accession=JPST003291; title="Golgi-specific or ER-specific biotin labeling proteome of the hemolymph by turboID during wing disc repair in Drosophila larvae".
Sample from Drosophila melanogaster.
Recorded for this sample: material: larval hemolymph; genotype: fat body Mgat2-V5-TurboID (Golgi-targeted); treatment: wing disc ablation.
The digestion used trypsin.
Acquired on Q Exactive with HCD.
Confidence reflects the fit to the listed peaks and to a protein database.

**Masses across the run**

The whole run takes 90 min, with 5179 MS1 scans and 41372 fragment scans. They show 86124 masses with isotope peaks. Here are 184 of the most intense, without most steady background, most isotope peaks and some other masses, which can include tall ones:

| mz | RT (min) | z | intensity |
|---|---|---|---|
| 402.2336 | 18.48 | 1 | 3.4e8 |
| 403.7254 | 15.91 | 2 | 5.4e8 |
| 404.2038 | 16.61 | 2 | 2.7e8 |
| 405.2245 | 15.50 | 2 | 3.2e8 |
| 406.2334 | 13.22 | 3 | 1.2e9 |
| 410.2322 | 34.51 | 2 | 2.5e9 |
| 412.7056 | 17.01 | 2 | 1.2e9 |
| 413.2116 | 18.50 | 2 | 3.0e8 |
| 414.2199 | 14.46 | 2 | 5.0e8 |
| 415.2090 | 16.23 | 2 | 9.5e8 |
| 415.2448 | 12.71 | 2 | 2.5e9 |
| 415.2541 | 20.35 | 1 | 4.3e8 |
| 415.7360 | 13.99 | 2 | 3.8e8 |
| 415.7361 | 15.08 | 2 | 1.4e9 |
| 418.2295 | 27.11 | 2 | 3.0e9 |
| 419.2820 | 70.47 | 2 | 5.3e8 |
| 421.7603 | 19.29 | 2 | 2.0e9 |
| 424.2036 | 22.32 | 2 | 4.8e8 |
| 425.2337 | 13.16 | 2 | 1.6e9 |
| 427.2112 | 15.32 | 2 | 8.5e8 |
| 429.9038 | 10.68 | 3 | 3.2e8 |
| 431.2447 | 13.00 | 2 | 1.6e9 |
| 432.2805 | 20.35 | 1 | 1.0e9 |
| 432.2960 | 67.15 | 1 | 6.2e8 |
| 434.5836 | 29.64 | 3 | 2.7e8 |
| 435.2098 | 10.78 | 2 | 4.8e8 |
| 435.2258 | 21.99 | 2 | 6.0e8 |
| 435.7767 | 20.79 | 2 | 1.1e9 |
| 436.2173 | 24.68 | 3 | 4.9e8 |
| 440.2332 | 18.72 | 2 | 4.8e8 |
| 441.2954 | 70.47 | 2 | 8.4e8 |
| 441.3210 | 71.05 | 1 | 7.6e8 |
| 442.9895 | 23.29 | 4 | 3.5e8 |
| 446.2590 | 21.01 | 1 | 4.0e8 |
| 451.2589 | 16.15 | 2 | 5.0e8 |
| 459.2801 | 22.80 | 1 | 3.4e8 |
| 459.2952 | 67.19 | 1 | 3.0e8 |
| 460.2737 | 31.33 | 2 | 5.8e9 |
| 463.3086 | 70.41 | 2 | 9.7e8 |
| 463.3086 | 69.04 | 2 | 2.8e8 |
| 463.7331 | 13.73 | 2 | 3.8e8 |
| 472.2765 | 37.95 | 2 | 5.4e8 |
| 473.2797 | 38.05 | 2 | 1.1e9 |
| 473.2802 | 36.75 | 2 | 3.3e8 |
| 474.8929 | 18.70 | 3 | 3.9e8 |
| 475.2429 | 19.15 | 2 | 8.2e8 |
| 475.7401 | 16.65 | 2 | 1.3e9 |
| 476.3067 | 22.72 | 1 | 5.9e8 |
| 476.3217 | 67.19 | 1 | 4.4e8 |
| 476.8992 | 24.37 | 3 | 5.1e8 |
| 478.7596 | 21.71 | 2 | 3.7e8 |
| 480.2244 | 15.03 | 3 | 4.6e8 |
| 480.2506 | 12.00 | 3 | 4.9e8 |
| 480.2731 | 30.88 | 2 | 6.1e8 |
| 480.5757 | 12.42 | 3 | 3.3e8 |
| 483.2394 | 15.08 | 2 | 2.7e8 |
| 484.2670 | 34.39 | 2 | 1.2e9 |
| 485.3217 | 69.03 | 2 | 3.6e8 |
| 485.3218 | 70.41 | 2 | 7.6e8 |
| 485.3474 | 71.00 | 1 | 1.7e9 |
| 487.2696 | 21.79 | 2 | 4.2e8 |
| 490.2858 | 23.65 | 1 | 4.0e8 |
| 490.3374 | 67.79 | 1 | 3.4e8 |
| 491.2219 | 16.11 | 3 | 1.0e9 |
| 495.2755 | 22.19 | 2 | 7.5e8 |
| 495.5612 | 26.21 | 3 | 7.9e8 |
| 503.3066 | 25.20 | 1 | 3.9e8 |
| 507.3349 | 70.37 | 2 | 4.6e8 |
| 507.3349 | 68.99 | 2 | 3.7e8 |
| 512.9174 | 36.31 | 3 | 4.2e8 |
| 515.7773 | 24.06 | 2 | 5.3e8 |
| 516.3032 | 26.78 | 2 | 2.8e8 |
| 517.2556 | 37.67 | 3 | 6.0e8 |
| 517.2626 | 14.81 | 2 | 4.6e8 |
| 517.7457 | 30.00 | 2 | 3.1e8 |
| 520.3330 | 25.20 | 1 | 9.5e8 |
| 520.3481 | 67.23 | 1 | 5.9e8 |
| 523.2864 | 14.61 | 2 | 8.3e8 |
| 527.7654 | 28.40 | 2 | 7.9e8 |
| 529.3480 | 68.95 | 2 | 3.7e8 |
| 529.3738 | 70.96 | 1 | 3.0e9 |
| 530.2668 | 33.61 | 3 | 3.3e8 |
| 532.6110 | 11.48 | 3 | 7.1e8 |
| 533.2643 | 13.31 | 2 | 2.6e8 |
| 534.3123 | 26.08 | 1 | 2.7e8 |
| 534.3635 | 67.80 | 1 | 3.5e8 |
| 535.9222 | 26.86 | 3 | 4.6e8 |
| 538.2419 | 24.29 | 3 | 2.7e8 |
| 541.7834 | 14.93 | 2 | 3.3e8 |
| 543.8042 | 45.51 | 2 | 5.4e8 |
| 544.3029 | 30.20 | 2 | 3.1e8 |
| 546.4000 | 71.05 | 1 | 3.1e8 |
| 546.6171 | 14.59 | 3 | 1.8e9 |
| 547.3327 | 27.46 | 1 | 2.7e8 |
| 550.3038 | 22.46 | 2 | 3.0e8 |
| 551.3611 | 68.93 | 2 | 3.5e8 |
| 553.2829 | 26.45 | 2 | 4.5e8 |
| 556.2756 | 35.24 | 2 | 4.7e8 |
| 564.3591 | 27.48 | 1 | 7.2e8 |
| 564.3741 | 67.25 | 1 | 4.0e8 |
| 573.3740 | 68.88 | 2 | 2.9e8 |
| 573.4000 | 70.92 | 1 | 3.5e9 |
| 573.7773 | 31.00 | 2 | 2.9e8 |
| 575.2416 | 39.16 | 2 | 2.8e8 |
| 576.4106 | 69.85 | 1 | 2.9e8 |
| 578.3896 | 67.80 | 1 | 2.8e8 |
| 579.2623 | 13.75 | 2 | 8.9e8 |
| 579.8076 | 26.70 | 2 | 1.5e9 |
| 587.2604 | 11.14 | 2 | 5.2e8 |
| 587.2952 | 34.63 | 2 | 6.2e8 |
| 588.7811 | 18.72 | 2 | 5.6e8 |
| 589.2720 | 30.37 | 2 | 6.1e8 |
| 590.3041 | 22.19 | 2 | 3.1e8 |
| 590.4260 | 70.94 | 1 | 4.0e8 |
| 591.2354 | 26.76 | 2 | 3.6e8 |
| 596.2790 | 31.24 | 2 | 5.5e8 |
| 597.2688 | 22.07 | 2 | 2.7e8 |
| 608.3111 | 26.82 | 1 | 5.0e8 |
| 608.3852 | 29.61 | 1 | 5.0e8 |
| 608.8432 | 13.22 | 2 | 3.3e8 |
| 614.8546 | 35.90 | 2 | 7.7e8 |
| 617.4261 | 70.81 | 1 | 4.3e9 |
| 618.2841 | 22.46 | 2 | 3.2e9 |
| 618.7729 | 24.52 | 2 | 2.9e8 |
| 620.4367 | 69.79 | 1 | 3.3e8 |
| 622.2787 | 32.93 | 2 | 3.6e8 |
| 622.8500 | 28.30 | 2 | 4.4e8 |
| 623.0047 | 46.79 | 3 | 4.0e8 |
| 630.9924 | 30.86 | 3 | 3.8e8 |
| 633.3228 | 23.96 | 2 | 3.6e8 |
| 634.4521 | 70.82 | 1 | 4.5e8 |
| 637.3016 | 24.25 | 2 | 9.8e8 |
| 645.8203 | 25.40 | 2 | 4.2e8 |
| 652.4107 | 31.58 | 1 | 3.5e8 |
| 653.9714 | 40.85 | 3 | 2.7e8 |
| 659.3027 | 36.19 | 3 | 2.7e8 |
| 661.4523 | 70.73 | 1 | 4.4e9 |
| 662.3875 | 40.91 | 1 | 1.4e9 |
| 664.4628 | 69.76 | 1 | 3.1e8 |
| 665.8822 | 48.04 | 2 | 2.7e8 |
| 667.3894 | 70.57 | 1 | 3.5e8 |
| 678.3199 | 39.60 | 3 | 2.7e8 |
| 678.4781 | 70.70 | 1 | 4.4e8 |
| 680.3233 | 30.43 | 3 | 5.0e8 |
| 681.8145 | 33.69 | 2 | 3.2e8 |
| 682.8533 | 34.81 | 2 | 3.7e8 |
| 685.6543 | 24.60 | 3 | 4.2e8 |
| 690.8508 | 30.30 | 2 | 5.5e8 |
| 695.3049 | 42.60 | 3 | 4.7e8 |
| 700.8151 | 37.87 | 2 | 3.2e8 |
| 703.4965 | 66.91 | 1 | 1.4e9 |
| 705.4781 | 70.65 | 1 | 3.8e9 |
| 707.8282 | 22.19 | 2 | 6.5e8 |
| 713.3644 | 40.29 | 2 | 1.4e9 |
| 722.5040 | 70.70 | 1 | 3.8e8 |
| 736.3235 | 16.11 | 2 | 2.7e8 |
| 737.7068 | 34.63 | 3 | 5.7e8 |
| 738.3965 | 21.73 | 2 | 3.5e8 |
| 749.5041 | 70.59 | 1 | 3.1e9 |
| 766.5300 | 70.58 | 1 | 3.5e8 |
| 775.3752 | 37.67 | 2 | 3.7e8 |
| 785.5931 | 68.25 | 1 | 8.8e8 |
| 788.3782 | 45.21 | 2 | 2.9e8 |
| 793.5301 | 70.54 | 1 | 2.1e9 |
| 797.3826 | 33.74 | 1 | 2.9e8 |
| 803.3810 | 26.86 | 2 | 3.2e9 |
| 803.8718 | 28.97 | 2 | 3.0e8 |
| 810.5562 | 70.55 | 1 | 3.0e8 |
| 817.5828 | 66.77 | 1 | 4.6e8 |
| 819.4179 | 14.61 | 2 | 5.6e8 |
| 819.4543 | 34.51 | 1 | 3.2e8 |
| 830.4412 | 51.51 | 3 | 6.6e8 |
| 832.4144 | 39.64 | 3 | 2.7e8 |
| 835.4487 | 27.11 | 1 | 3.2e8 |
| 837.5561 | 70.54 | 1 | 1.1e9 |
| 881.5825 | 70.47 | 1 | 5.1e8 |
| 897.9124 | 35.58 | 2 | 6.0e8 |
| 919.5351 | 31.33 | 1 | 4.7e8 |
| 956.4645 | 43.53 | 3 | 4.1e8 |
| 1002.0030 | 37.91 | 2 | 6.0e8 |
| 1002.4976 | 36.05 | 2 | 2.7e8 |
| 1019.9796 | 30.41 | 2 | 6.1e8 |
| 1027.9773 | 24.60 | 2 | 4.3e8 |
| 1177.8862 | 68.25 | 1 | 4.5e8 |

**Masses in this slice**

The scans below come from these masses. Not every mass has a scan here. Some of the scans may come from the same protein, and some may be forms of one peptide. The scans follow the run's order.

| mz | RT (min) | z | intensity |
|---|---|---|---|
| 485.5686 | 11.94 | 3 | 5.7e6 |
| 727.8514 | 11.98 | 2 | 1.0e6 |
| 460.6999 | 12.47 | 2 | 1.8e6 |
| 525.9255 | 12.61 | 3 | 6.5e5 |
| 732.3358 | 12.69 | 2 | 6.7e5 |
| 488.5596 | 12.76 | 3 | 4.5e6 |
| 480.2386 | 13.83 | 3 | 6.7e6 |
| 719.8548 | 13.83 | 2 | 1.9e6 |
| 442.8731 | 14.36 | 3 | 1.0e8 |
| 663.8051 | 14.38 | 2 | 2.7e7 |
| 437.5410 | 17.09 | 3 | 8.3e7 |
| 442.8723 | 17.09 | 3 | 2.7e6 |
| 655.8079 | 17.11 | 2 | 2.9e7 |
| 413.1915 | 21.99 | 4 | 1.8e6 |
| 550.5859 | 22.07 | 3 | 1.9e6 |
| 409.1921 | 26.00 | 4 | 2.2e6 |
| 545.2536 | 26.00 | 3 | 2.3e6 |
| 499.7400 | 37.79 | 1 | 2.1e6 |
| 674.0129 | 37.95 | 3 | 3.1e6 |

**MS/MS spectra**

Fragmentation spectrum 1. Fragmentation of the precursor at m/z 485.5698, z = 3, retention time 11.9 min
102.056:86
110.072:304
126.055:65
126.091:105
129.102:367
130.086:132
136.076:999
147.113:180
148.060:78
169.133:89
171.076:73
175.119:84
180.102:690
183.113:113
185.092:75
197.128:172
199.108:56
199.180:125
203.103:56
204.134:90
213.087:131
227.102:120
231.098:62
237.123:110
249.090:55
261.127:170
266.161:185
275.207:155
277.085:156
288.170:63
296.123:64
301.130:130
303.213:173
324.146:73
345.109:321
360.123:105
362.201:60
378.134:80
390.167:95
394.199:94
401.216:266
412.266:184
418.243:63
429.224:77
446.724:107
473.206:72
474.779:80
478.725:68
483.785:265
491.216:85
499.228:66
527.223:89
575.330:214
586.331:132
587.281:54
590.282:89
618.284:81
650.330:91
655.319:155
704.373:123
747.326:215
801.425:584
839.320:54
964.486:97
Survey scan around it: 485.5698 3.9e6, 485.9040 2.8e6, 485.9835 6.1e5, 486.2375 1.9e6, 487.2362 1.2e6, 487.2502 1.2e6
Peptide: LM(ox)ETYPEYHKK
Confidence: confident
Protein: Larval serum protein 2 (Lsp2, Q24388)
What each peak is:
102.06 → imm E
110.07 → imm H
129.10 → y1-H2O
130.09 → y1-NH3
136.08 → imm Y
147.11 → y1
197.13 → b2-CH4SO
261.13 → b2
275.21 → y2
288.17 → y4²⁺
360.12 → internal-M(ox)ET-H2O
378.13 → internal-M(ox)ET
390.17 → b3
401.22 → y6²⁺
412.27 → y3
429.22 → internal-YHK
473.21 → b4-H2O
491.22 → b4
527.22 → internal-PEYH
575.33 → y4
590.28 → b5-CH4SO
655.32 → internal-PEYHK
704.37 → y5
801.43 → y6
964.49 → y7

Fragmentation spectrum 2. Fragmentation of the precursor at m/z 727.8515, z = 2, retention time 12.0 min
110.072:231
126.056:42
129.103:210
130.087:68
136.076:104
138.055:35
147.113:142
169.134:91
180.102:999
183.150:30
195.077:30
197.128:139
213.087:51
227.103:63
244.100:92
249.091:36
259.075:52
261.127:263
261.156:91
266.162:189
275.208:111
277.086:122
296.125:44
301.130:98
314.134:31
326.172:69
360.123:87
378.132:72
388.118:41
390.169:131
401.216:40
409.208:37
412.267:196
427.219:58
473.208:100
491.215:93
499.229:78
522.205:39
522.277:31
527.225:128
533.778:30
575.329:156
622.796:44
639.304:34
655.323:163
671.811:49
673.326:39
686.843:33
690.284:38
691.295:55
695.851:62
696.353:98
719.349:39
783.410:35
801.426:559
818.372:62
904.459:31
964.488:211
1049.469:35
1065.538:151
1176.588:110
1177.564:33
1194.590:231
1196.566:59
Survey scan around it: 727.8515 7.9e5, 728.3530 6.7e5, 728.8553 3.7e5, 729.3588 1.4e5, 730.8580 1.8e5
The same neutral mass as scan 1, at another charge and at about the same time. Recurring here: that scan's b4, y1, y2, y3, y4, y6, y6²⁺ and y7.
Peptide: LM(ox)ETYPEYHKK
Confidence: confident
Protein: Larval serum protein 2 (Lsp2, Q24388)
What each peak is:
110.07 → imm H
129.10 → y1-H2O
130.09 → y1-NH3
136.08 → imm Y
147.11 → y1
197.13 → b2-CH4SO
227.10 → internal-PE
249.09 → internal-M(ox)E-CO
259.08 → internal-M(ox)E-H2O
261.13 → b2
266.16 → internal-HK
275.21 → y2
277.09 → internal-M(ox)E
301.13 → internal-YH
326.17 → b3-CH4SO
360.12 → internal-M(ox)ET-H2O
378.13 → internal-M(ox)ET
390.17 → b3
401.22 → y6²⁺
412.27 → y3
427.22 → b4-CH4SO
473.21 → b4-H2O
491.22 → b4
527.23 → internal-PEYH
575.33 → y4
655.32 → internal-PEYHK
695.85 → prec-CH4SO²⁺
696.35 → prec-CH4SO²⁺ M+1
783.41 → y6-H2O
801.43 → y6
964.49 → y7
1065.54 → y8
1194.59 → y9

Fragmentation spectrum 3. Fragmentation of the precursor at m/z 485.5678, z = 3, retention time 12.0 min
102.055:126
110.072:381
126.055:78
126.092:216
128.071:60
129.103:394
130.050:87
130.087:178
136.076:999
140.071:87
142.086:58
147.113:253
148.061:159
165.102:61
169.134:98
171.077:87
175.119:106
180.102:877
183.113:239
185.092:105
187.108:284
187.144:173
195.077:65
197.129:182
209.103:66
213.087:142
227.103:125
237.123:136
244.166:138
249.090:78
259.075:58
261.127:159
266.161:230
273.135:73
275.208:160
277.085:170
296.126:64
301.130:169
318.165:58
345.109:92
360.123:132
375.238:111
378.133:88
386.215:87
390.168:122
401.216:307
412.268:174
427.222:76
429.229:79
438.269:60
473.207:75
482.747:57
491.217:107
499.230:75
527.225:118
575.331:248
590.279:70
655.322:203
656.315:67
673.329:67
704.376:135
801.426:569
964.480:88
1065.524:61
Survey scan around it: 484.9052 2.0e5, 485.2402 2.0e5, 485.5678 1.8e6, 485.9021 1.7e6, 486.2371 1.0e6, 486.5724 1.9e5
The same precursor as scan 1 and at about the same time. The peaks in common include scan 1's y1, y2, y3, y4, y5, y6, y6²⁺ and y7.
Peptide: LM(ox)ETYPEYHKK
Confidence: fairly confident
Protein: Larval serum protein 2 (Lsp2, Q24388)
What each peak is:
102.06 → imm E
110.07 → imm H
129.10 → y1-H2O
130.09 → y1-NH3
136.08 → imm Y
147.11 → y1
197.13 → b2-CH4SO
261.13 → b2
275.21 → y2
360.12 → internal-M(ox)ET-H2O
378.13 → internal-M(ox)ET
390.17 → b3
401.22 → y6²⁺
412.27 → y3
427.22 → b4-CH4SO
473.21 → b4-H2O
482.75 → y7²⁺
491.22 → b4
527.23 → internal-PEYH
575.33 → y4
590.28 → b5-CH4SO
655.32 → internal-PEYHK
704.38 → y5
801.43 → y6
964.48 → y7

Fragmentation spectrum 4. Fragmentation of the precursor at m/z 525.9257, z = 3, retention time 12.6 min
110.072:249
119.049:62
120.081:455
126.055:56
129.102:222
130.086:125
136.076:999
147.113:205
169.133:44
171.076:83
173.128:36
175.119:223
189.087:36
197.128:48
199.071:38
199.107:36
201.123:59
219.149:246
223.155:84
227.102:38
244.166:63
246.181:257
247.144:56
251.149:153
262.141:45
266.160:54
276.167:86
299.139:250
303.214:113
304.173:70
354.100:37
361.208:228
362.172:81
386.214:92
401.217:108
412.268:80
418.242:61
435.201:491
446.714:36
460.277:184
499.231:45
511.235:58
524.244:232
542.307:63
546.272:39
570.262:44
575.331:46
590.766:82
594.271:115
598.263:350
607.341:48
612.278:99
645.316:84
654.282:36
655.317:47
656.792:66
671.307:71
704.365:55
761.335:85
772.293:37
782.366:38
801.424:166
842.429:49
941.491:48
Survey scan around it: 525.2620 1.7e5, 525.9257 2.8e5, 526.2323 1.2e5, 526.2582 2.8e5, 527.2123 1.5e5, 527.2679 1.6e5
Against scan 2, the neutral mass is about 121.07 Da heavier. The peaks in common include that scan's y1, y3, y4, y6 and y6²⁺. Shifted by that mass: scan 2's b3 to 511.24 (b4 here), b4 to 612.28 (b5 here).
Peptide: HLMETYPEYHKK
Confidence: confident
Protein: Larval serum protein 2 (Lsp2, Q24388)
What each peak is:
110.07 → imm H
129.10 → y1-H2O
130.09 → y1-NH3
136.08 → imm Y
147.11 → y1
223.16 → a2
251.15 → b2
362.17 → internal-TYP
401.22 → y6²⁺
412.27 → y3
511.24 → b4
575.33 → y4
594.27 → b5-H2O
612.28 → b5
655.32 → internal-PEYHK
704.37 → y5
801.42 → y6

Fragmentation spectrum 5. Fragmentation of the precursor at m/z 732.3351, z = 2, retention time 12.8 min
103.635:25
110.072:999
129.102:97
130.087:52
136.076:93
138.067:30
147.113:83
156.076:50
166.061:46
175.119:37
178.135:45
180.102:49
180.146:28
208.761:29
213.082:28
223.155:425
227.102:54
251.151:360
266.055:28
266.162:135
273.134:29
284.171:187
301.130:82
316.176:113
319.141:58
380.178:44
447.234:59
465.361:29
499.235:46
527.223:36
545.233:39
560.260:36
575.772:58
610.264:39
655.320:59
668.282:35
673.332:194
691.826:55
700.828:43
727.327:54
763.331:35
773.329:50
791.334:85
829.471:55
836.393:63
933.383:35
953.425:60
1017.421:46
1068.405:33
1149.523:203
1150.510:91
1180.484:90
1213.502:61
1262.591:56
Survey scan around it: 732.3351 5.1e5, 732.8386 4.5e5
Peptide: HLM(ox)ETYPEYHK
Confidence: confident
Protein: Larval serum protein 2 (Lsp2, Q24388)
What each peak is:
110.07 → imm H
129.10 → y1-H2O
130.09 → y1-NH3
136.08 → imm Y
147.11 → y1
223.16 → a2
227.10 → internal-PE
251.15 → b2
266.16 → y2-H2O
273.13 → internal-YH-CO
284.17 → y2
301.13 → internal-YH
380.18 → b3-H2O
447.23 → y3
499.24 → a4
527.22 → b4
610.26 → b5-H2O
655.32 → y5-H2O
673.33 → y5
773.33 → b6-H2O
791.33 → b6
836.39 → y6
1017.42 → b8
1149.52 → y9-CH4SO
1180.48 → b9
1213.50 → y9

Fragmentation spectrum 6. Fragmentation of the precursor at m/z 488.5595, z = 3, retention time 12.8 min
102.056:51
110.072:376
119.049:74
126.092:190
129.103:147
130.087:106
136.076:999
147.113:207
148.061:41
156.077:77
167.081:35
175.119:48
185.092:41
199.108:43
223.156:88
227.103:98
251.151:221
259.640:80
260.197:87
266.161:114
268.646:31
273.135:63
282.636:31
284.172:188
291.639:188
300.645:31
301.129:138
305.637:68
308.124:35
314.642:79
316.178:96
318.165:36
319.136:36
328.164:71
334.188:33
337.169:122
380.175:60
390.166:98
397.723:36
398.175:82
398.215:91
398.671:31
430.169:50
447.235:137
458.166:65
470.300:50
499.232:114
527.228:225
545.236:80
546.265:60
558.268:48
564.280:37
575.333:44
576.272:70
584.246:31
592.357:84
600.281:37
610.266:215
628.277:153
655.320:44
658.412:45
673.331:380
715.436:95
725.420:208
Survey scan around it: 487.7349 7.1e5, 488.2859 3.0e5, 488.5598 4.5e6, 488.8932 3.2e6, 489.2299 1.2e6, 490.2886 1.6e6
Same neutral mass as scan 5, in a different charge state and at about the same time. Shared peaks include scan 5's b2, b4, y1, y2, y3 and y5.
Peptide: HLM(ox)ETYPEYHK
Confidence: confident
Protein: Larval serum protein 2 (Lsp2, Q24388)
What each peak is:
102.06 → imm E
110.07 → imm H
129.10 → y1-H2O
130.09 → y1-NH3
136.08 → imm Y
147.11 → y1
199.11 → internal-PE-CO
223.16 → a2
227.10 → internal-PE
251.15 → b2
266.16 → y2-H2O
273.14 → internal-YH-CO
284.17 → y2
301.13 → internal-YH
305.64 → b5-H2O²⁺
314.64 → b5²⁺
328.16 → y5-H2O²⁺
334.19 → b3-CH4SO
337.17 → y5²⁺
380.18 → b3-H2O
390.17 → internal-LM(ox)E
430.17 → internal-EYH
447.24 → y3
499.23 → a4
527.23 → b4
558.27 → y4-H2O
564.28 → b5-CH4SO
576.27 → y4
600.28 → a5
610.27 → b5-H2O
628.28 → b5
655.32 → y5-H2O
673.33 → y5

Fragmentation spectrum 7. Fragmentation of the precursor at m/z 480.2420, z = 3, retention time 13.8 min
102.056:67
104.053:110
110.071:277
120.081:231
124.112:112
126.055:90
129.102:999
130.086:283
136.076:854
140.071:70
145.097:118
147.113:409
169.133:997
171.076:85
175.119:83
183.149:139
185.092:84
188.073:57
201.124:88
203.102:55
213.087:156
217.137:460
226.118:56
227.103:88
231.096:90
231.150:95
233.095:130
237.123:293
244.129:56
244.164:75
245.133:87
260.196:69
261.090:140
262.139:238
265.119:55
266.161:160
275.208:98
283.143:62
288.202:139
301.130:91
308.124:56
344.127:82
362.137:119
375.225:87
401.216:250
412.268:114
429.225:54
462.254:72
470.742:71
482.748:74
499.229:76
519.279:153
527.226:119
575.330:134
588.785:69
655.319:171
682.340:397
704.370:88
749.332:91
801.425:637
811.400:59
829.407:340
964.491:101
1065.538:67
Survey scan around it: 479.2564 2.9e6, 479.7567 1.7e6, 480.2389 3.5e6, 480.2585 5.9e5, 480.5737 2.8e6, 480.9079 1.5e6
Against scan 3, the neutral mass is about 15.98 Da lighter. Shared peaks include that scan's y2, y3, y4, y5, y6, y6²⁺, y7 and y7²⁺.
Peptide: LMETYPEYHKK
Confidence: fairly confident
Protein: Larval serum protein 2 (Lsp2, Q24388)
What each peak is:
102.06 → imm E
104.05 → imm M
110.07 → imm H
129.10 → y1-H2O
130.09 → y1-NH3
136.08 → imm Y
147.11 → y1
217.14 → a2
245.13 → b2
275.21 → y2
344.13 → internal-MET-H2O
362.14 → internal-MET
401.22 → y6²⁺
412.27 → y3
429.23 → internal-YHK
482.75 → y7²⁺
527.23 → internal-PEYH
575.33 → y4
588.79 → y9-H2O²⁺
655.32 → internal-PEYHK
704.37 → y5
801.43 → y6
964.49 → y7
1065.54 → y8

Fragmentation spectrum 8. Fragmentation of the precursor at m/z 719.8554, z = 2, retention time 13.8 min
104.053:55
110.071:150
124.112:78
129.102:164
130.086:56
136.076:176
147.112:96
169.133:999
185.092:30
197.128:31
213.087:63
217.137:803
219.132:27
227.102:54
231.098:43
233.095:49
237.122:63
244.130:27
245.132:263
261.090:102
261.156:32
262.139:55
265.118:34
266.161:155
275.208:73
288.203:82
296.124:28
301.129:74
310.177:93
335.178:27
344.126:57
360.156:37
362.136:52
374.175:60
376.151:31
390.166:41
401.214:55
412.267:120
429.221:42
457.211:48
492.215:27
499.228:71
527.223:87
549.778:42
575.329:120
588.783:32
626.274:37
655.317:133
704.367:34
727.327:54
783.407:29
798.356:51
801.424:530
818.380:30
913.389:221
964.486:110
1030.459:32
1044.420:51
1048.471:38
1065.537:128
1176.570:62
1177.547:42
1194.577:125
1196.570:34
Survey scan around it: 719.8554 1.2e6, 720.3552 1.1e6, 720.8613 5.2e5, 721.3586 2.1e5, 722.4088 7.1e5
Same neutral mass as scan 7, at another charge and at about the same time. Shared peaks include scan 7's y2, y3, y4, y5, y6, y6²⁺, y7 and y8.
Peptide: LMETYPEYHKK
Confidence: confident
Protein: Larval serum protein 2 (Lsp2, Q24388)
What each peak is:
104.05 → imm M
110.07 → imm H
129.10 → y1-H2O
130.09 → y1-NH3
136.08 → imm Y
147.11 → y1
213.09 → internal-ET-H2O
217.14 → a2
227.10 → internal-PE
231.10 → internal-ET
233.10 → internal-ME-CO
237.12 → internal-TY-CO
245.13 → b2
261.09 → internal-ME
265.12 → internal-TY
266.16 → internal-HK
275.21 → y2
301.13 → internal-YH
344.13 → internal-MET-H2O
362.14 → internal-MET
374.18 → b3
390.17 → internal-YPE
401.21 → y6²⁺
412.27 → y3
429.22 → internal-YHK
457.21 → b4-H2O
527.22 → internal-PEYH
575.33 → y4
588.78 → y9-H2O²⁺
655.32 → internal-PEYHK
704.37 → y5
783.41 → y6-H2O
801.42 → y6
964.49 → y7
1065.54 → y8
1176.57 → y9-H2O
1177.55 → y9-NH3
1194.58 → y9

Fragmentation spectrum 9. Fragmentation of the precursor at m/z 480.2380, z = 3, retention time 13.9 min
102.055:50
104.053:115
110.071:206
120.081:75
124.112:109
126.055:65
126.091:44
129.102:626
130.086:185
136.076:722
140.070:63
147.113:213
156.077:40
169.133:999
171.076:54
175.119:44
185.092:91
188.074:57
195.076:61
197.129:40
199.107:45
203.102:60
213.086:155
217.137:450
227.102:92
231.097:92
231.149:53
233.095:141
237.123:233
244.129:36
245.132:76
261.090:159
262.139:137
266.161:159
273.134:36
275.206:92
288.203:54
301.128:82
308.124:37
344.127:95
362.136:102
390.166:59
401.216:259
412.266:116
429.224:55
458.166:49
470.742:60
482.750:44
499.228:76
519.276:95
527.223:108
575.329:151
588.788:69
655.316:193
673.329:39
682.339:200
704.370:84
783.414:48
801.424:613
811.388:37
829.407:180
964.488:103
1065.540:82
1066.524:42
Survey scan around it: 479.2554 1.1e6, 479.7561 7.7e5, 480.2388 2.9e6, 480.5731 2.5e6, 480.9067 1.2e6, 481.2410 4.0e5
The same neutral mass as scan 8, in a different charge state and at about the same time. The peaks in common include scan 8's y2, y3, y4, y5, y6, y6²⁺, y7 and y8.
Peptide: LMETYPEYHKK
Confidence: confident
Protein: Larval serum protein 2 (Lsp2, Q24388)
What each peak is:
102.06 → imm E
104.05 → imm M
110.07 → imm H
129.10 → y1-H2O
130.09 → y1-NH3
136.08 → imm Y
147.11 → y1
199.11 → internal-PE-CO
203.10 → internal-ET-CO
213.09 → internal-ET-H2O
217.14 → a2
227.10 → internal-PE
231.10 → internal-ET
233.10 → internal-ME-CO
245.13 → b2
261.09 → internal-ME
266.16 → internal-HK
273.13 → internal-YH-CO
275.21 → y2
301.13 → internal-YH
344.13 → internal-MET-H2O
362.14 → internal-MET
390.17 → internal-YPE
401.22 → y6²⁺
412.27 → y3
429.22 → internal-YHK
482.75 → y7²⁺
527.22 → internal-PEYH
575.33 → y4
588.79 → y9-H2O²⁺
655.32 → internal-PEYHK
704.37 → y5
783.41 → y6-H2O
801.42 → y6
964.49 → y7
1065.54 → y8

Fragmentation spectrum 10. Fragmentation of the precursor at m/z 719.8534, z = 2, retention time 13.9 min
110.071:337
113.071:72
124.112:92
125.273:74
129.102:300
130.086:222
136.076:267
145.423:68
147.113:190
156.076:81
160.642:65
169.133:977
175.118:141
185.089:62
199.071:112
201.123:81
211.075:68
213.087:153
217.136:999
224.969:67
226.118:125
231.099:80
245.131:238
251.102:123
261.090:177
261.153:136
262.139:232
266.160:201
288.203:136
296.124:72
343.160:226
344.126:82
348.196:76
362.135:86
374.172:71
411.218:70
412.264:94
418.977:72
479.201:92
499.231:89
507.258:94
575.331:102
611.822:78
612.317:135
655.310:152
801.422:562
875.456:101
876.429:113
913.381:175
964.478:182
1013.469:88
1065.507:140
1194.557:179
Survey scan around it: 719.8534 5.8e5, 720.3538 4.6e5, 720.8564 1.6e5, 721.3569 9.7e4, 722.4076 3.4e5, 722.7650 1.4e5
Same neutral mass as scan 9, in a different charge state and at about the same time. Shared peaks include that scan's b2, y1, y3, y4, y6 and y7.
Peptide: LMETYPEYHKK
Confidence: confident
Protein: Larval serum protein 2 (Lsp2, Q24388)
What each peak is:
110.07 → imm H
129.10 → y1-H2O
130.09 → y1-NH3
136.08 → imm Y
147.11 → y1
217.14 → a2
245.13 → b2
344.13 → internal-MET-H2O
362.14 → internal-MET
374.17 → b3
412.26 → y3
575.33 → y4
801.42 → y6
964.48 → y7
1194.56 → y9

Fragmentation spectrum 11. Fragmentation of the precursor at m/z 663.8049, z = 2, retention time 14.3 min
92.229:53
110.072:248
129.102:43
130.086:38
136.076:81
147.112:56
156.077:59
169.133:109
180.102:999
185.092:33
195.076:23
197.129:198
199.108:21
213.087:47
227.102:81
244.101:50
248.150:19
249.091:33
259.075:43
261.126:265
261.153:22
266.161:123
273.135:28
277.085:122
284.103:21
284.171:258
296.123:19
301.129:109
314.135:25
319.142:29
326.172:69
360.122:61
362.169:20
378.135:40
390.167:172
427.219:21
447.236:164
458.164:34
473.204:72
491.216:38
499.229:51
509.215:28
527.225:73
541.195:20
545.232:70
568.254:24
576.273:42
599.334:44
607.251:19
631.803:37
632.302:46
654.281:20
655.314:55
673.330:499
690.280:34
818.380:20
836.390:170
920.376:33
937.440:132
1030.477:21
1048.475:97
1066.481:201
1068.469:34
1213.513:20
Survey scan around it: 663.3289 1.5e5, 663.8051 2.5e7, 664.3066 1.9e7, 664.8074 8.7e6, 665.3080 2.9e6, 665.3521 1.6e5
Compared with scan 3, this peptide measures about 128.09 Da lighter. Recurring here: that scan's b2, b3, b4 and y1. Shifted by that mass: scan 3's y4 to 447.24 (y3 here), y6 to 673.33 (y5 here), y7 to 836.39 (y6 here).
Peptide: LM(ox)ETYPEYHK
Confidence: confident
Protein: Larval serum protein 2 (Lsp2, Q24388)
What each peak is:
110.07 → imm H
129.10 → y1-H2O
130.09 → y1-NH3
136.08 → imm Y
147.11 → y1
197.13 → b2-CH4SO
199.11 → internal-PE-CO
227.10 → internal-PE
249.09 → internal-M(ox)E-CO
259.08 → internal-M(ox)E-H2O
261.13 → b2
266.16 → y2-H2O
273.14 → internal-YH-CO
277.09 → internal-M(ox)E
284.17 → y2
301.13 → internal-YH
326.17 → b3-CH4SO
360.12 → internal-M(ox)ET-H2O
362.17 → a3
378.14 → internal-M(ox)ET
390.17 → b3
427.22 → b4-CH4SO
447.24 → y3
473.20 → b4-H2O
491.22 → b4
527.23 → internal-PEYH
541.20 → internal-M(ox)ETY
576.27 → y4
631.80 → prec-CH4SO²⁺
632.30 → prec-CH4SO²⁺ M+1
654.28 → b5
655.31 → y5-H2O
673.33 → y5
818.38 → y6-H2O
836.39 → y6
937.44 → y7
1048.48 → y8-H2O
1066.48 → y8
1213.51 → y9

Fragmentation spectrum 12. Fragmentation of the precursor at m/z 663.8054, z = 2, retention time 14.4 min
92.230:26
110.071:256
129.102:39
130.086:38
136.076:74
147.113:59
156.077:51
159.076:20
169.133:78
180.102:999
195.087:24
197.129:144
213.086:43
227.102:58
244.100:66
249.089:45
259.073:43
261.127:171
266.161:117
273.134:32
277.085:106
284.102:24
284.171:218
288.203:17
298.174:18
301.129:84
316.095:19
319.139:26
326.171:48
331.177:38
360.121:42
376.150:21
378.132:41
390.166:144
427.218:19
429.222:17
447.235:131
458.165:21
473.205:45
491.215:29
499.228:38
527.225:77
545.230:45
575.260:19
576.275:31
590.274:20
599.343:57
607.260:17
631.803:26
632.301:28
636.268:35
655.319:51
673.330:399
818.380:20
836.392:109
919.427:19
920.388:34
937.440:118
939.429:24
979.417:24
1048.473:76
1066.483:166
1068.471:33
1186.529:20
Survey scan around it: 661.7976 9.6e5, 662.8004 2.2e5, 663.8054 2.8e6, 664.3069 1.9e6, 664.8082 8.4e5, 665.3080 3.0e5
Same precursor as scan 11 and at about the same time. Recurring here: scan 11's y1, y2, y3, y4, y5, y6, y7 and y8.
Peptide: LM(ox)ETYPEYHK
Confidence: confident
Protein: Larval serum protein 2 (Lsp2, Q24388)
What each peak is:
110.07 → imm H
129.10 → y1-H2O
130.09 → y1-NH3
136.08 → imm Y
147.11 → y1
197.13 → b2-CH4SO
227.10 → internal-PE
249.09 → internal-M(ox)E-CO
259.07 → internal-M(ox)E-H2O
261.13 → b2
266.16 → y2-H2O
273.13 → internal-YH-CO
277.09 → internal-M(ox)E
284.17 → y2
301.13 → internal-YH
326.17 → b3-CH4SO
360.12 → internal-M(ox)ET-H2O
378.13 → internal-M(ox)ET
390.17 → b3
427.22 → b4-CH4SO
429.22 → y3-H2O
447.24 → y3
473.21 → b4-H2O
491.22 → b4
527.23 → internal-PEYH
575.26 → y9-CH4SO²⁺
576.28 → y4
607.26 → y9²⁺
631.80 → prec-CH4SO²⁺
632.30 → prec-CH4SO²⁺ M+1
636.27 → b5-H2O
655.32 → y5-H2O
673.33 → y5
818.38 → y6-H2O
836.39 → y6
919.43 → y7-H2O
937.44 → y7
1048.47 → y8-H2O
1066.48 → y8

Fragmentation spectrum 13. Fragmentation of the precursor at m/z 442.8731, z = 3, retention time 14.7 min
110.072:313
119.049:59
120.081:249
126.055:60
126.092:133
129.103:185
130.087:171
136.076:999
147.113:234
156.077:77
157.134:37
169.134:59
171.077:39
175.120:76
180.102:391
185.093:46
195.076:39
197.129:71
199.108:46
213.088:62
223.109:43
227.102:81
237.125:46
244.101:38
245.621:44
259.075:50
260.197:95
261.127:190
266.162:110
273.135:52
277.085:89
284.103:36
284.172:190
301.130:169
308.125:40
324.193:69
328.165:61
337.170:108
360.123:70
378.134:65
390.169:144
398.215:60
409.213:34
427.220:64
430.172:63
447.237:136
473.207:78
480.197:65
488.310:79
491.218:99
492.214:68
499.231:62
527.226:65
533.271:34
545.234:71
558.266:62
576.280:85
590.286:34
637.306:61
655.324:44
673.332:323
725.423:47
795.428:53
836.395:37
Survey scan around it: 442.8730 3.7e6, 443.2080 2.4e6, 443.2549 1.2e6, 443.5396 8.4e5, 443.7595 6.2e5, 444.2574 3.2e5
The same neutral mass as scan 12, in a different charge state and at about the same time. Shared peaks include scan 12's b3, b4, y1, y2, y3, y4, y5 and y6.
Peptide: LM(ox)ETYPEYHK
Confidence: confident
Protein: Larval serum protein 2 (Lsp2, Q24388)
What each peak is:
110.07 → imm H
129.10 → y1-H2O
130.09 → y1-NH3
136.08 → imm Y
147.11 → y1
197.13 → b2-CH4SO
199.11 → internal-PE-CO
227.10 → internal-PE
259.08 → internal-M(ox)E-H2O
261.13 → b2
266.16 → y2-H2O
273.14 → internal-YH-CO
277.09 → internal-M(ox)E
284.17 → y2
301.13 → internal-YH
328.17 → y5-H2O²⁺
337.17 → y5²⁺
360.12 → internal-M(ox)ET-H2O
378.13 → internal-M(ox)ET
390.17 → b3
427.22 → b4-CH4SO
430.17 → internal-EYH
447.24 → y3
473.21 → b4-H2O
491.22 → b4
527.23 → internal-PEYH
558.27 → y4-H2O
576.28 → y4
590.29 → b5-CH4SO
655.32 → y5-H2O
673.33 → y5
836.40 → y6

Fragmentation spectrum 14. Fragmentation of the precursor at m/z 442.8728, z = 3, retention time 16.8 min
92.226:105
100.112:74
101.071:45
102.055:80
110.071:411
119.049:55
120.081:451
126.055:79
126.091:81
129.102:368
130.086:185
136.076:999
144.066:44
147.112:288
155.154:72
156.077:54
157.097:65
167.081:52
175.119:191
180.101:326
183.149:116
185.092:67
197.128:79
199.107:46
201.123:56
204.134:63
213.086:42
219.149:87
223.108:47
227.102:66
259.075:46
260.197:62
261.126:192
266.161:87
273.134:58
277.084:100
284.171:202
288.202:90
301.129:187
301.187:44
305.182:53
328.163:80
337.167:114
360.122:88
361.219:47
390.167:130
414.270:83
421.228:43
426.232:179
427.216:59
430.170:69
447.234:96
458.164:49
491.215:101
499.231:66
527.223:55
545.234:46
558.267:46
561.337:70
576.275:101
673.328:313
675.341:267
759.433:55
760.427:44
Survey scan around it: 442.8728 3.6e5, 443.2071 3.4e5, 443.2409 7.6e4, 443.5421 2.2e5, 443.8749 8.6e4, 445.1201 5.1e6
The same neutral mass as scan 12, at another charge, but 2 min later. The peaks in common include scan 12's b2, b3, b4, y1, y2, y3, y4 and y5.
Peptide: LM(ox)ETYPEYHK
Confidence: confident
Protein: Larval serum protein 2 (Lsp2, Q24388)
What each peak is:
102.06 → imm E
110.07 → imm H
129.10 → y1-H2O
130.09 → y1-NH3
136.08 → imm Y
147.11 → y1
197.13 → b2-CH4SO
199.11 → internal-PE-CO
227.10 → internal-PE
259.08 → internal-M(ox)E-H2O
261.13 → b2
266.16 → y2-H2O
273.13 → internal-YH-CO
277.08 → internal-M(ox)E
284.17 → y2
301.13 → internal-YH
328.16 → y5-H2O²⁺
337.17 → y5²⁺
390.17 → b3
427.22 → b4-CH4SO
430.17 → internal-EYH
447.23 → y3
491.22 → b4
527.22 → internal-PEYH
558.27 → y4-H2O
576.28 → y4
673.33 → y5

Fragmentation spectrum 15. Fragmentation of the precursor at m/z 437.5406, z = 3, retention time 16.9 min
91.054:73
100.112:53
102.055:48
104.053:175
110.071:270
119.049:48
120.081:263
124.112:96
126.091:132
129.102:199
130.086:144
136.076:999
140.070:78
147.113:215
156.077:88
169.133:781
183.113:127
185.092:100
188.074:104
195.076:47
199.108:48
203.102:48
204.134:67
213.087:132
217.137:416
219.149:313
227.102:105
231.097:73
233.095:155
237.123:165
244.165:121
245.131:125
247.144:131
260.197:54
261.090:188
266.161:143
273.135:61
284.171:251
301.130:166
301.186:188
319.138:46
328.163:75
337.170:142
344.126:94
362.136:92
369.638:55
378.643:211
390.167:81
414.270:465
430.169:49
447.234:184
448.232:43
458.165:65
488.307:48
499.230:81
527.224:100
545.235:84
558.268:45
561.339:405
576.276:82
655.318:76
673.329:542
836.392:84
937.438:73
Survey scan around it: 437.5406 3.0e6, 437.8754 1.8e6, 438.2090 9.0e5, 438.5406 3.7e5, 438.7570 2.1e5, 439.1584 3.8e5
Relative to scan 11, the neutral mass is about 16.00 Da lighter. The peaks in common include that scan's y1, y2, y3, y4, y5, y6 and y7. Moved by the same mass: scan 11's b2 to 245.13.
Peptide: LMETYPEYHK
Confidence: confident
Protein: Larval serum protein 2 (Lsp2, Q24388)
What each peak is:
102.06 → imm E
104.05 → imm M
110.07 → imm H
129.10 → y1-H2O
130.09 → y1-NH3
136.08 → imm Y
147.11 → y1
217.14 → a2
245.13 → b2
266.16 → y2-H2O
284.17 → y2
328.16 → y5-H2O²⁺
337.17 → y5²⁺
344.13 → internal-MET-H2O
362.14 → internal-MET
390.17 → internal-YPE
430.17 → internal-EYH
447.23 → y3
527.22 → internal-PEYH
558.27 → y4-H2O
576.28 → y4
655.32 → y5-H2O
673.33 → y5
836.39 → y6
937.44 → y7

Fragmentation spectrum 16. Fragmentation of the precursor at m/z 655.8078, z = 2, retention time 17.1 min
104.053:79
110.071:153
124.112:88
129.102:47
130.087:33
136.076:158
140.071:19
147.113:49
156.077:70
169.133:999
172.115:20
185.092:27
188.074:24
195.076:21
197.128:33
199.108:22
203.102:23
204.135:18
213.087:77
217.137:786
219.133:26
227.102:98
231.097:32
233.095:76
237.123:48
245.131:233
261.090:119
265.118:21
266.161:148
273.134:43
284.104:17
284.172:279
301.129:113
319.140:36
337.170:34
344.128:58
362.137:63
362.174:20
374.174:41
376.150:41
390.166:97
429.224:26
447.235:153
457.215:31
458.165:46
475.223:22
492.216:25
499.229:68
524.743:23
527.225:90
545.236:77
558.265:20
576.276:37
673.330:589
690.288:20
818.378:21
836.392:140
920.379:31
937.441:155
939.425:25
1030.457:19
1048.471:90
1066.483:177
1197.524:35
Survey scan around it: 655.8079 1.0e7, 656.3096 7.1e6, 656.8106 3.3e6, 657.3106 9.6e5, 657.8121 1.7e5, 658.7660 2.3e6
The same neutral mass as scan 15, in a different charge state and at about the same time. Recurring here: that scan's y1, y2, y3, y4, y5, y5²⁺, y6 and y7.
Peptide: LMETYPEYHK
Confidence: confident
Protein: Larval serum protein 2 (Lsp2, Q24388)
What each peak is:
104.05 → imm M
110.07 → imm H
129.10 → y1-H2O
130.09 → y1-NH3
136.08 → imm Y
147.11 → y1
199.11 → internal-PE-CO
203.10 → internal-ET-CO
213.09 → internal-ET-H2O
217.14 → a2
227.10 → internal-PE
231.10 → internal-ET
233.10 → internal-ME-CO
237.12 → internal-TY-CO
245.13 → b2
261.09 → internal-ME
265.12 → internal-TY
266.16 → y2-H2O
273.13 → internal-YH-CO
284.17 → y2
301.13 → internal-YH
337.17 → y5²⁺
344.13 → internal-MET-H2O
362.14 → internal-MET
362.17 → internal-TYP
374.17 → b3
390.17 → internal-YPE
429.22 → y3-H2O
447.24 → y3
457.22 → b4-H2O
475.22 → b4
524.74 → y8-H2O²⁺
527.23 → internal-PEYH
558.27 → y4-H2O
576.28 → y4
673.33 → y5
818.38 → y6-H2O
836.39 → y6
937.44 → y7
1048.47 → y8-H2O
1066.48 → y8
1197.52 → y9

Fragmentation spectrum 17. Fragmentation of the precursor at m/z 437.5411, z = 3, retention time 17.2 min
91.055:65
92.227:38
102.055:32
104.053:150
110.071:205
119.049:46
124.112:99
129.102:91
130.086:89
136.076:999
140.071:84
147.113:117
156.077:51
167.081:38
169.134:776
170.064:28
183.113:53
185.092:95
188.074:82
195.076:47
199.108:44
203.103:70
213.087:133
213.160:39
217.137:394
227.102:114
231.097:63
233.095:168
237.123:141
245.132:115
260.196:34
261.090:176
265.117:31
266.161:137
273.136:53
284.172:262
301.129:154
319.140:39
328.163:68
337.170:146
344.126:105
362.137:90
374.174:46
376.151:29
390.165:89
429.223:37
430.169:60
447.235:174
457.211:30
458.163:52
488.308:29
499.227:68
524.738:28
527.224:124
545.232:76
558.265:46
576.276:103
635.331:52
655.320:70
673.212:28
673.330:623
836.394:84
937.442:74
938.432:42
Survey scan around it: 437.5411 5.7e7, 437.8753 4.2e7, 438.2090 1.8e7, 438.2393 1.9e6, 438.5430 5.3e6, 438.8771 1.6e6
The same neutral mass as scan 16, in a different charge state and at about the same time. Shared peaks include that scan's y1, y2, y3, y4, y5, y5²⁺, y6 and y7.
Peptide: LMETYPEYHK
Confidence: confident
Protein: Larval serum protein 2 (Lsp2, Q24388)
What each peak is:
102.06 → imm E
104.05 → imm M
110.07 → imm H
129.10 → y1-H2O
130.09 → y1-NH3
136.08 → imm Y
147.11 → y1
199.11 → internal-PE-CO
203.10 → internal-ET-CO
213.09 → internal-ET-H2O
217.14 → a2
227.10 → internal-PE
231.10 → internal-ET
233.10 → internal-ME-CO
237.12 → internal-TY-CO
245.13 → b2
261.09 → internal-ME
265.12 → internal-TY
266.16 → y2-H2O
273.14 → internal-YH-CO
284.17 → y2
301.13 → internal-YH
328.16 → y5-H2O²⁺
337.17 → y5²⁺
344.13 → internal-MET-H2O
362.14 → internal-MET
374.17 → b3
390.17 → internal-YPE
429.22 → y3-H2O
430.17 → internal-EYH
447.24 → y3
457.21 → b4-H2O
524.74 → y8-H2O²⁺
527.22 → internal-PEYH
558.27 → y4-H2O
576.28 → y4
655.32 → y5-H2O
673.33 → y5
836.39 → y6
937.44 → y7

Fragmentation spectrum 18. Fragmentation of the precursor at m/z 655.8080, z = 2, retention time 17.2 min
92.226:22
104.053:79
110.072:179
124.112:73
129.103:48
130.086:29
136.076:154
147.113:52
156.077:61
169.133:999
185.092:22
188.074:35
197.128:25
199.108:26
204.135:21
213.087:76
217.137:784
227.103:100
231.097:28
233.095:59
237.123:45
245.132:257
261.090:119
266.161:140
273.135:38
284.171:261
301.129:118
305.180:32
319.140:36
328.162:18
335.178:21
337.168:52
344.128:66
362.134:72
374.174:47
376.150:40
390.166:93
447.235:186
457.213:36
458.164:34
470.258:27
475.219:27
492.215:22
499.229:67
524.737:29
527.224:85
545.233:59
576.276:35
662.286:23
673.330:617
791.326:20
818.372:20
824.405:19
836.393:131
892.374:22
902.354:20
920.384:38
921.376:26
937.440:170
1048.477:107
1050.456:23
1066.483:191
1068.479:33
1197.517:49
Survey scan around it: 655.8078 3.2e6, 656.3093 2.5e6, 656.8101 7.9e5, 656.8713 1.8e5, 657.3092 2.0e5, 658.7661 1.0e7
Same neutral mass as scan 17, at another charge and at about the same time. Recurring here: scan 17's y1, y2, y3, y4, y5, y5²⁺, y6 and y7.
Peptide: LMETYPEYHK
Confidence: confident
Protein: Larval serum protein 2 (Lsp2, Q24388)
What each peak is:
104.05 → imm M
110.07 → imm H
129.10 → y1-H2O
130.09 → y1-NH3
136.08 → imm Y
147.11 → y1
199.11 → internal-PE-CO
213.09 → internal-ET-H2O
217.14 → a2
227.10 → internal-PE
231.10 → internal-ET
233.10 → internal-ME-CO
245.13 → b2
261.09 → internal-ME
266.16 → y2-H2O
273.14 → internal-YH-CO
284.17 → y2
301.13 → internal-YH
328.16 → y5-H2O²⁺
337.17 → y5²⁺
374.17 → b3
390.17 → internal-YPE
447.24 → y3
457.21 → b4-H2O
475.22 → b4
524.74 → y8-H2O²⁺
527.22 → internal-PEYH
576.28 → y4
673.33 → y5
836.39 → y6
937.44 → y7
1048.48 → y8-H2O
1066.48 → y8
1197.52 → y9

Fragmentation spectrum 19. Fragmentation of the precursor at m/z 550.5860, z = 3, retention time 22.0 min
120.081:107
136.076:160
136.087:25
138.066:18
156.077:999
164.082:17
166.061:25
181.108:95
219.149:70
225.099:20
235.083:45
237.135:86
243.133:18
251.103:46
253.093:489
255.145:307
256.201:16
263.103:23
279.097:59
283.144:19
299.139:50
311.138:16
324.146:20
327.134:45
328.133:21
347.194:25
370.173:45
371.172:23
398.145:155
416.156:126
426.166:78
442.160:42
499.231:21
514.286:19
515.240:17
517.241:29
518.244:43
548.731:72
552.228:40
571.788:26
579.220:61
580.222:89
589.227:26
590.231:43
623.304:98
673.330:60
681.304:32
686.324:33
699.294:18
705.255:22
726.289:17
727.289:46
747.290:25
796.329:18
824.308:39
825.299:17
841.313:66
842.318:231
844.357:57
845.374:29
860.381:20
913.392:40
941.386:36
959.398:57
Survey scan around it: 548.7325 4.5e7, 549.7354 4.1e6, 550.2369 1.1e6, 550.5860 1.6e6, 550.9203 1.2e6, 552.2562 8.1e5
Peptide: unknown

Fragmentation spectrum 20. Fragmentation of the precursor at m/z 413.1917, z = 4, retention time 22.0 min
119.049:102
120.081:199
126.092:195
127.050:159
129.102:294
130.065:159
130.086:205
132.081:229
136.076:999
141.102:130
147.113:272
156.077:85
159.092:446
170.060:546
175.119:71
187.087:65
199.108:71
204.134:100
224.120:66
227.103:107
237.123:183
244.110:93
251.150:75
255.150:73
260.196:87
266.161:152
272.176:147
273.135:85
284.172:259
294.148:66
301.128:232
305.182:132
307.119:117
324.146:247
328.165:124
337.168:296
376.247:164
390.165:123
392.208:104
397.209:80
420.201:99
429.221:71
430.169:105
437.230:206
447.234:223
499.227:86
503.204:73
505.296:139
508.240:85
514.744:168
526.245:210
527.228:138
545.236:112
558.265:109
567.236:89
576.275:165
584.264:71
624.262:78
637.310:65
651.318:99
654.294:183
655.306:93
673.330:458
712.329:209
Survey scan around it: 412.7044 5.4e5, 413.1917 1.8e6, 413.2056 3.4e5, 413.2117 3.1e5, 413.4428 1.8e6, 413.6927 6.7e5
Against scan 6, the neutral mass is about 186.08 Da heavier. The peaks in common include that scan's y1, y2, y3, y4, y5 and y5²⁺. Shifted by that mass: scan 6's b2 to 437.23 (b3 here).
Peptide: WHLM(ox)ETYPEYHK
Confidence: confident
Protein: Larval serum protein 2 (Lsp2, Q24388)
What each peak is:
129.10 → y1-H2O
130.09 → y1-NH3
136.08 → imm Y
147.11 → y1
159.09 → imm W
224.12 → y3²⁺
266.16 → y2-H2O
284.17 → y2
324.15 → b2
328.17 → y5-H2O²⁺
337.17 → y5²⁺
390.17 → internal-YPE
429.22 → y3-H2O
430.17 → internal-EYH
437.23 → b3
447.23 → y3
527.23 → internal-HLM(ox)E
558.27 → y4-H2O
576.28 → y4
584.26 → b4
673.33 → y5

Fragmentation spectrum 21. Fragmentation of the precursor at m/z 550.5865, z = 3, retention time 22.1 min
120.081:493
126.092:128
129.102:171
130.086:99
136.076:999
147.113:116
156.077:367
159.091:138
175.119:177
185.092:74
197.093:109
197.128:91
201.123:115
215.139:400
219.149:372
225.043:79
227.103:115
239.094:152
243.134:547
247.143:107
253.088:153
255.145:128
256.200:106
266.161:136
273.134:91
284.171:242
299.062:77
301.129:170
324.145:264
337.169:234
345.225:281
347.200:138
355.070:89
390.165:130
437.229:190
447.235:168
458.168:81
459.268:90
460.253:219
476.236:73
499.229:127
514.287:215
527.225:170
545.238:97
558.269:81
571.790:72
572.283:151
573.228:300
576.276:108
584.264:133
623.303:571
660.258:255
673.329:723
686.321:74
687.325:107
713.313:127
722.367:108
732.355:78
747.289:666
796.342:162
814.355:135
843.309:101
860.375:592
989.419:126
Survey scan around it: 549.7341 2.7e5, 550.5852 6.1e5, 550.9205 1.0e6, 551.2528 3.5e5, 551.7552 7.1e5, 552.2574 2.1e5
Same neutral mass as scan 20, in a different charge state and at about the same time. Shared peaks include that scan's b3, b4, y1, y2, y3, y4, y5 and y5²⁺.
Peptide: WHLM(ox)ETYPEYHK
Confidence: confident
Protein: Larval serum protein 2 (Lsp2, Q24388)
What each peak is:
129.10 → y1-H2O
130.09 → y1-NH3
136.08 → imm Y
147.11 → y1
159.09 → imm W
266.16 → y2-H2O
284.17 → y2
324.15 → b2
337.17 → y5²⁺
390.17 → internal-YPE
437.23 → b3
447.24 → y3
527.23 → internal-HLM(ox)E
558.27 → y4-H2O
576.28 → y4
584.26 → b4
673.33 → y5
713.31 → b5
796.34 → b6-H2O
814.36 → b6

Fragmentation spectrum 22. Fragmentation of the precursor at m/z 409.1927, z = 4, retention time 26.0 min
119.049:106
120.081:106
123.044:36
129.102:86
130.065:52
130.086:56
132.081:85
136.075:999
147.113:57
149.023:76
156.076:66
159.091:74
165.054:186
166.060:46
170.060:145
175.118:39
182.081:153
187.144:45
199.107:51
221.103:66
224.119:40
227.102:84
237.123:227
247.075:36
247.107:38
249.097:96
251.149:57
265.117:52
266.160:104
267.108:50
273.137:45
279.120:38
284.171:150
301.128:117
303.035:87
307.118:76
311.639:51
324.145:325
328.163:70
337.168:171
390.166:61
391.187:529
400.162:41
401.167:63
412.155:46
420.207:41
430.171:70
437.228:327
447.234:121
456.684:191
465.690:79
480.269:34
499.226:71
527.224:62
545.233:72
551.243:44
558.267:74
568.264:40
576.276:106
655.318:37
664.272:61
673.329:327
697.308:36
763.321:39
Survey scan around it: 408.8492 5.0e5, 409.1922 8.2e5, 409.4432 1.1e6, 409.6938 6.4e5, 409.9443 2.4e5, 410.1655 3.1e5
Relative to scan 21, this peptide measures about 16.00 Da lighter. Recurring here: that scan's b2, b3, y1, y2, y3, y4, y5 and y5²⁺. Shifted by that mass: that scan's b4 to 568.26, b5 to 697.31.
Peptide: WHLMETYPEYHK
Confidence: confident
Protein: Larval serum protein 2 (Lsp2, Q24388)
What each peak is:
129.10 → y1-H2O
130.09 → y1-NH3
136.08 → imm Y
147.11 → y1
159.09 → imm W
199.11 → internal-PE-CO
224.12 → y3²⁺
227.10 → internal-PE
237.12 → internal-TY-CO
247.11 → internal-TY-H2O
251.15 → internal-HL
265.12 → internal-TY
266.16 → y2-H2O
284.17 → y2
301.13 → internal-YH
324.15 → b2
328.16 → y5-H2O²⁺
337.17 → y5²⁺
390.17 → internal-YPE
430.17 → internal-EYH
437.23 → b3
447.23 → y3
527.22 → internal-PEYH
558.27 → y4-H2O
568.26 → b4
576.28 → y4
655.32 → y5-H2O
673.33 → y5
697.31 → b5

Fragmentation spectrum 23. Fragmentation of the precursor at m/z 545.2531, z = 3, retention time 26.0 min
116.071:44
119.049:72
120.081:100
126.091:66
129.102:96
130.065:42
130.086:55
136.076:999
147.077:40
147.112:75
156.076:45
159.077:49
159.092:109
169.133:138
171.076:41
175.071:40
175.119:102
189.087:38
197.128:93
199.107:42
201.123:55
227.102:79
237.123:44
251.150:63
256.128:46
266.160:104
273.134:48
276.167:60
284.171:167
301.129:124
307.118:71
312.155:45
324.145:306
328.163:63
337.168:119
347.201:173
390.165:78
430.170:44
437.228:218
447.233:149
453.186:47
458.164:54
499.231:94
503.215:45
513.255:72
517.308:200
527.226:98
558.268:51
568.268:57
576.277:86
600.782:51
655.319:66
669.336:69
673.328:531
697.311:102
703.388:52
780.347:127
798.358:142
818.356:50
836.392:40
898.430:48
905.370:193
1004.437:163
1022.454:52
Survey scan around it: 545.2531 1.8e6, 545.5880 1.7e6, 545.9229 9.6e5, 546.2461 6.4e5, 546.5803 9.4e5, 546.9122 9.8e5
Same neutral mass as scan 22, at another charge and at about the same time. Shared peaks include scan 22's b4, b5, y1, y2, y3, y4, y5 and y5²⁺.
Peptide: WHLMETYPEYHK
Confidence: confident
Protein: Larval serum protein 2 (Lsp2, Q24388)
What each peak is:
129.10 → y1-H2O
130.09 → y1-NH3
136.08 → imm Y
147.11 → y1
159.09 → imm W
199.11 → internal-PE-CO
227.10 → internal-PE
251.15 → internal-HL
266.16 → y2-H2O
273.13 → internal-YH-CO
284.17 → y2
301.13 → internal-YH
324.15 → b2
328.16 → y5-H2O²⁺
337.17 → y5²⁺
390.17 → internal-YPE
430.17 → internal-EYH
437.23 → b3
447.23 → y3
527.23 → internal-PEYH
558.27 → y4-H2O
568.27 → b4
576.28 → y4
655.32 → y5-H2O
673.33 → y5
697.31 → b5
780.35 → b6-H2O
798.36 → b6
836.39 → y6

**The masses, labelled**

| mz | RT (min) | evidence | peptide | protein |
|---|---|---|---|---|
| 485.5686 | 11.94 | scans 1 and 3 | LM(ox)ETYPEYHKK | Lsp2 |
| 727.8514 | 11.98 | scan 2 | LM(ox)ETYPEYHKK | Lsp2 |
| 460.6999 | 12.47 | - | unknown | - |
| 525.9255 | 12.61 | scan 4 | HLMETYPEYHKK | Lsp2 |
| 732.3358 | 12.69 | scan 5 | HLM(ox)ETYPEYHK | Lsp2 |
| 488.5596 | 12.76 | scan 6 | HLM(ox)ETYPEYHK | Lsp2 |
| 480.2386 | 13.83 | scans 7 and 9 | LMETYPEYHKK | Lsp2 |
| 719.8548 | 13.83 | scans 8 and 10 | LMETYPEYHKK | Lsp2 |
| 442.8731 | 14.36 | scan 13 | LM(ox)ETYPEYHK | Lsp2 |
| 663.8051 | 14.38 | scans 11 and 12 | LM(ox)ETYPEYHK | Lsp2 |
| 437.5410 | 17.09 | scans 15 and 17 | LMETYPEYHK | Lsp2 |
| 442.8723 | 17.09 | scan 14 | LM(ox)ETYPEYHK | Lsp2 |
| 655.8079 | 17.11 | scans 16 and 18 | LMETYPEYHK | Lsp2 |
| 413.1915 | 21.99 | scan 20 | WHLM(ox)ETYPEYHK | Lsp2 |
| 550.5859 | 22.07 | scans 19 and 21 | WHLM(ox)ETYPEYHK | Lsp2 |
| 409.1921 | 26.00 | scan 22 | WHLMETYPEYHK | Lsp2 |
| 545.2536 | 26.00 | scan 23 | WHLMETYPEYHK | Lsp2 |
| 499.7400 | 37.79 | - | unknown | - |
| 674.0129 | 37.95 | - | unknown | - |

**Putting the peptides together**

- Scans 1, 2, 3, 4, 5, 6, 7, 8, 9, 10, 11, 12, 13, 14, 15, 16, 17, 18, 20, 21, 22 and 23: 5 peptides of Larval serum protein 2 (Lsp2, Q24388). These scans cover residues 421-433 of its 701 residues.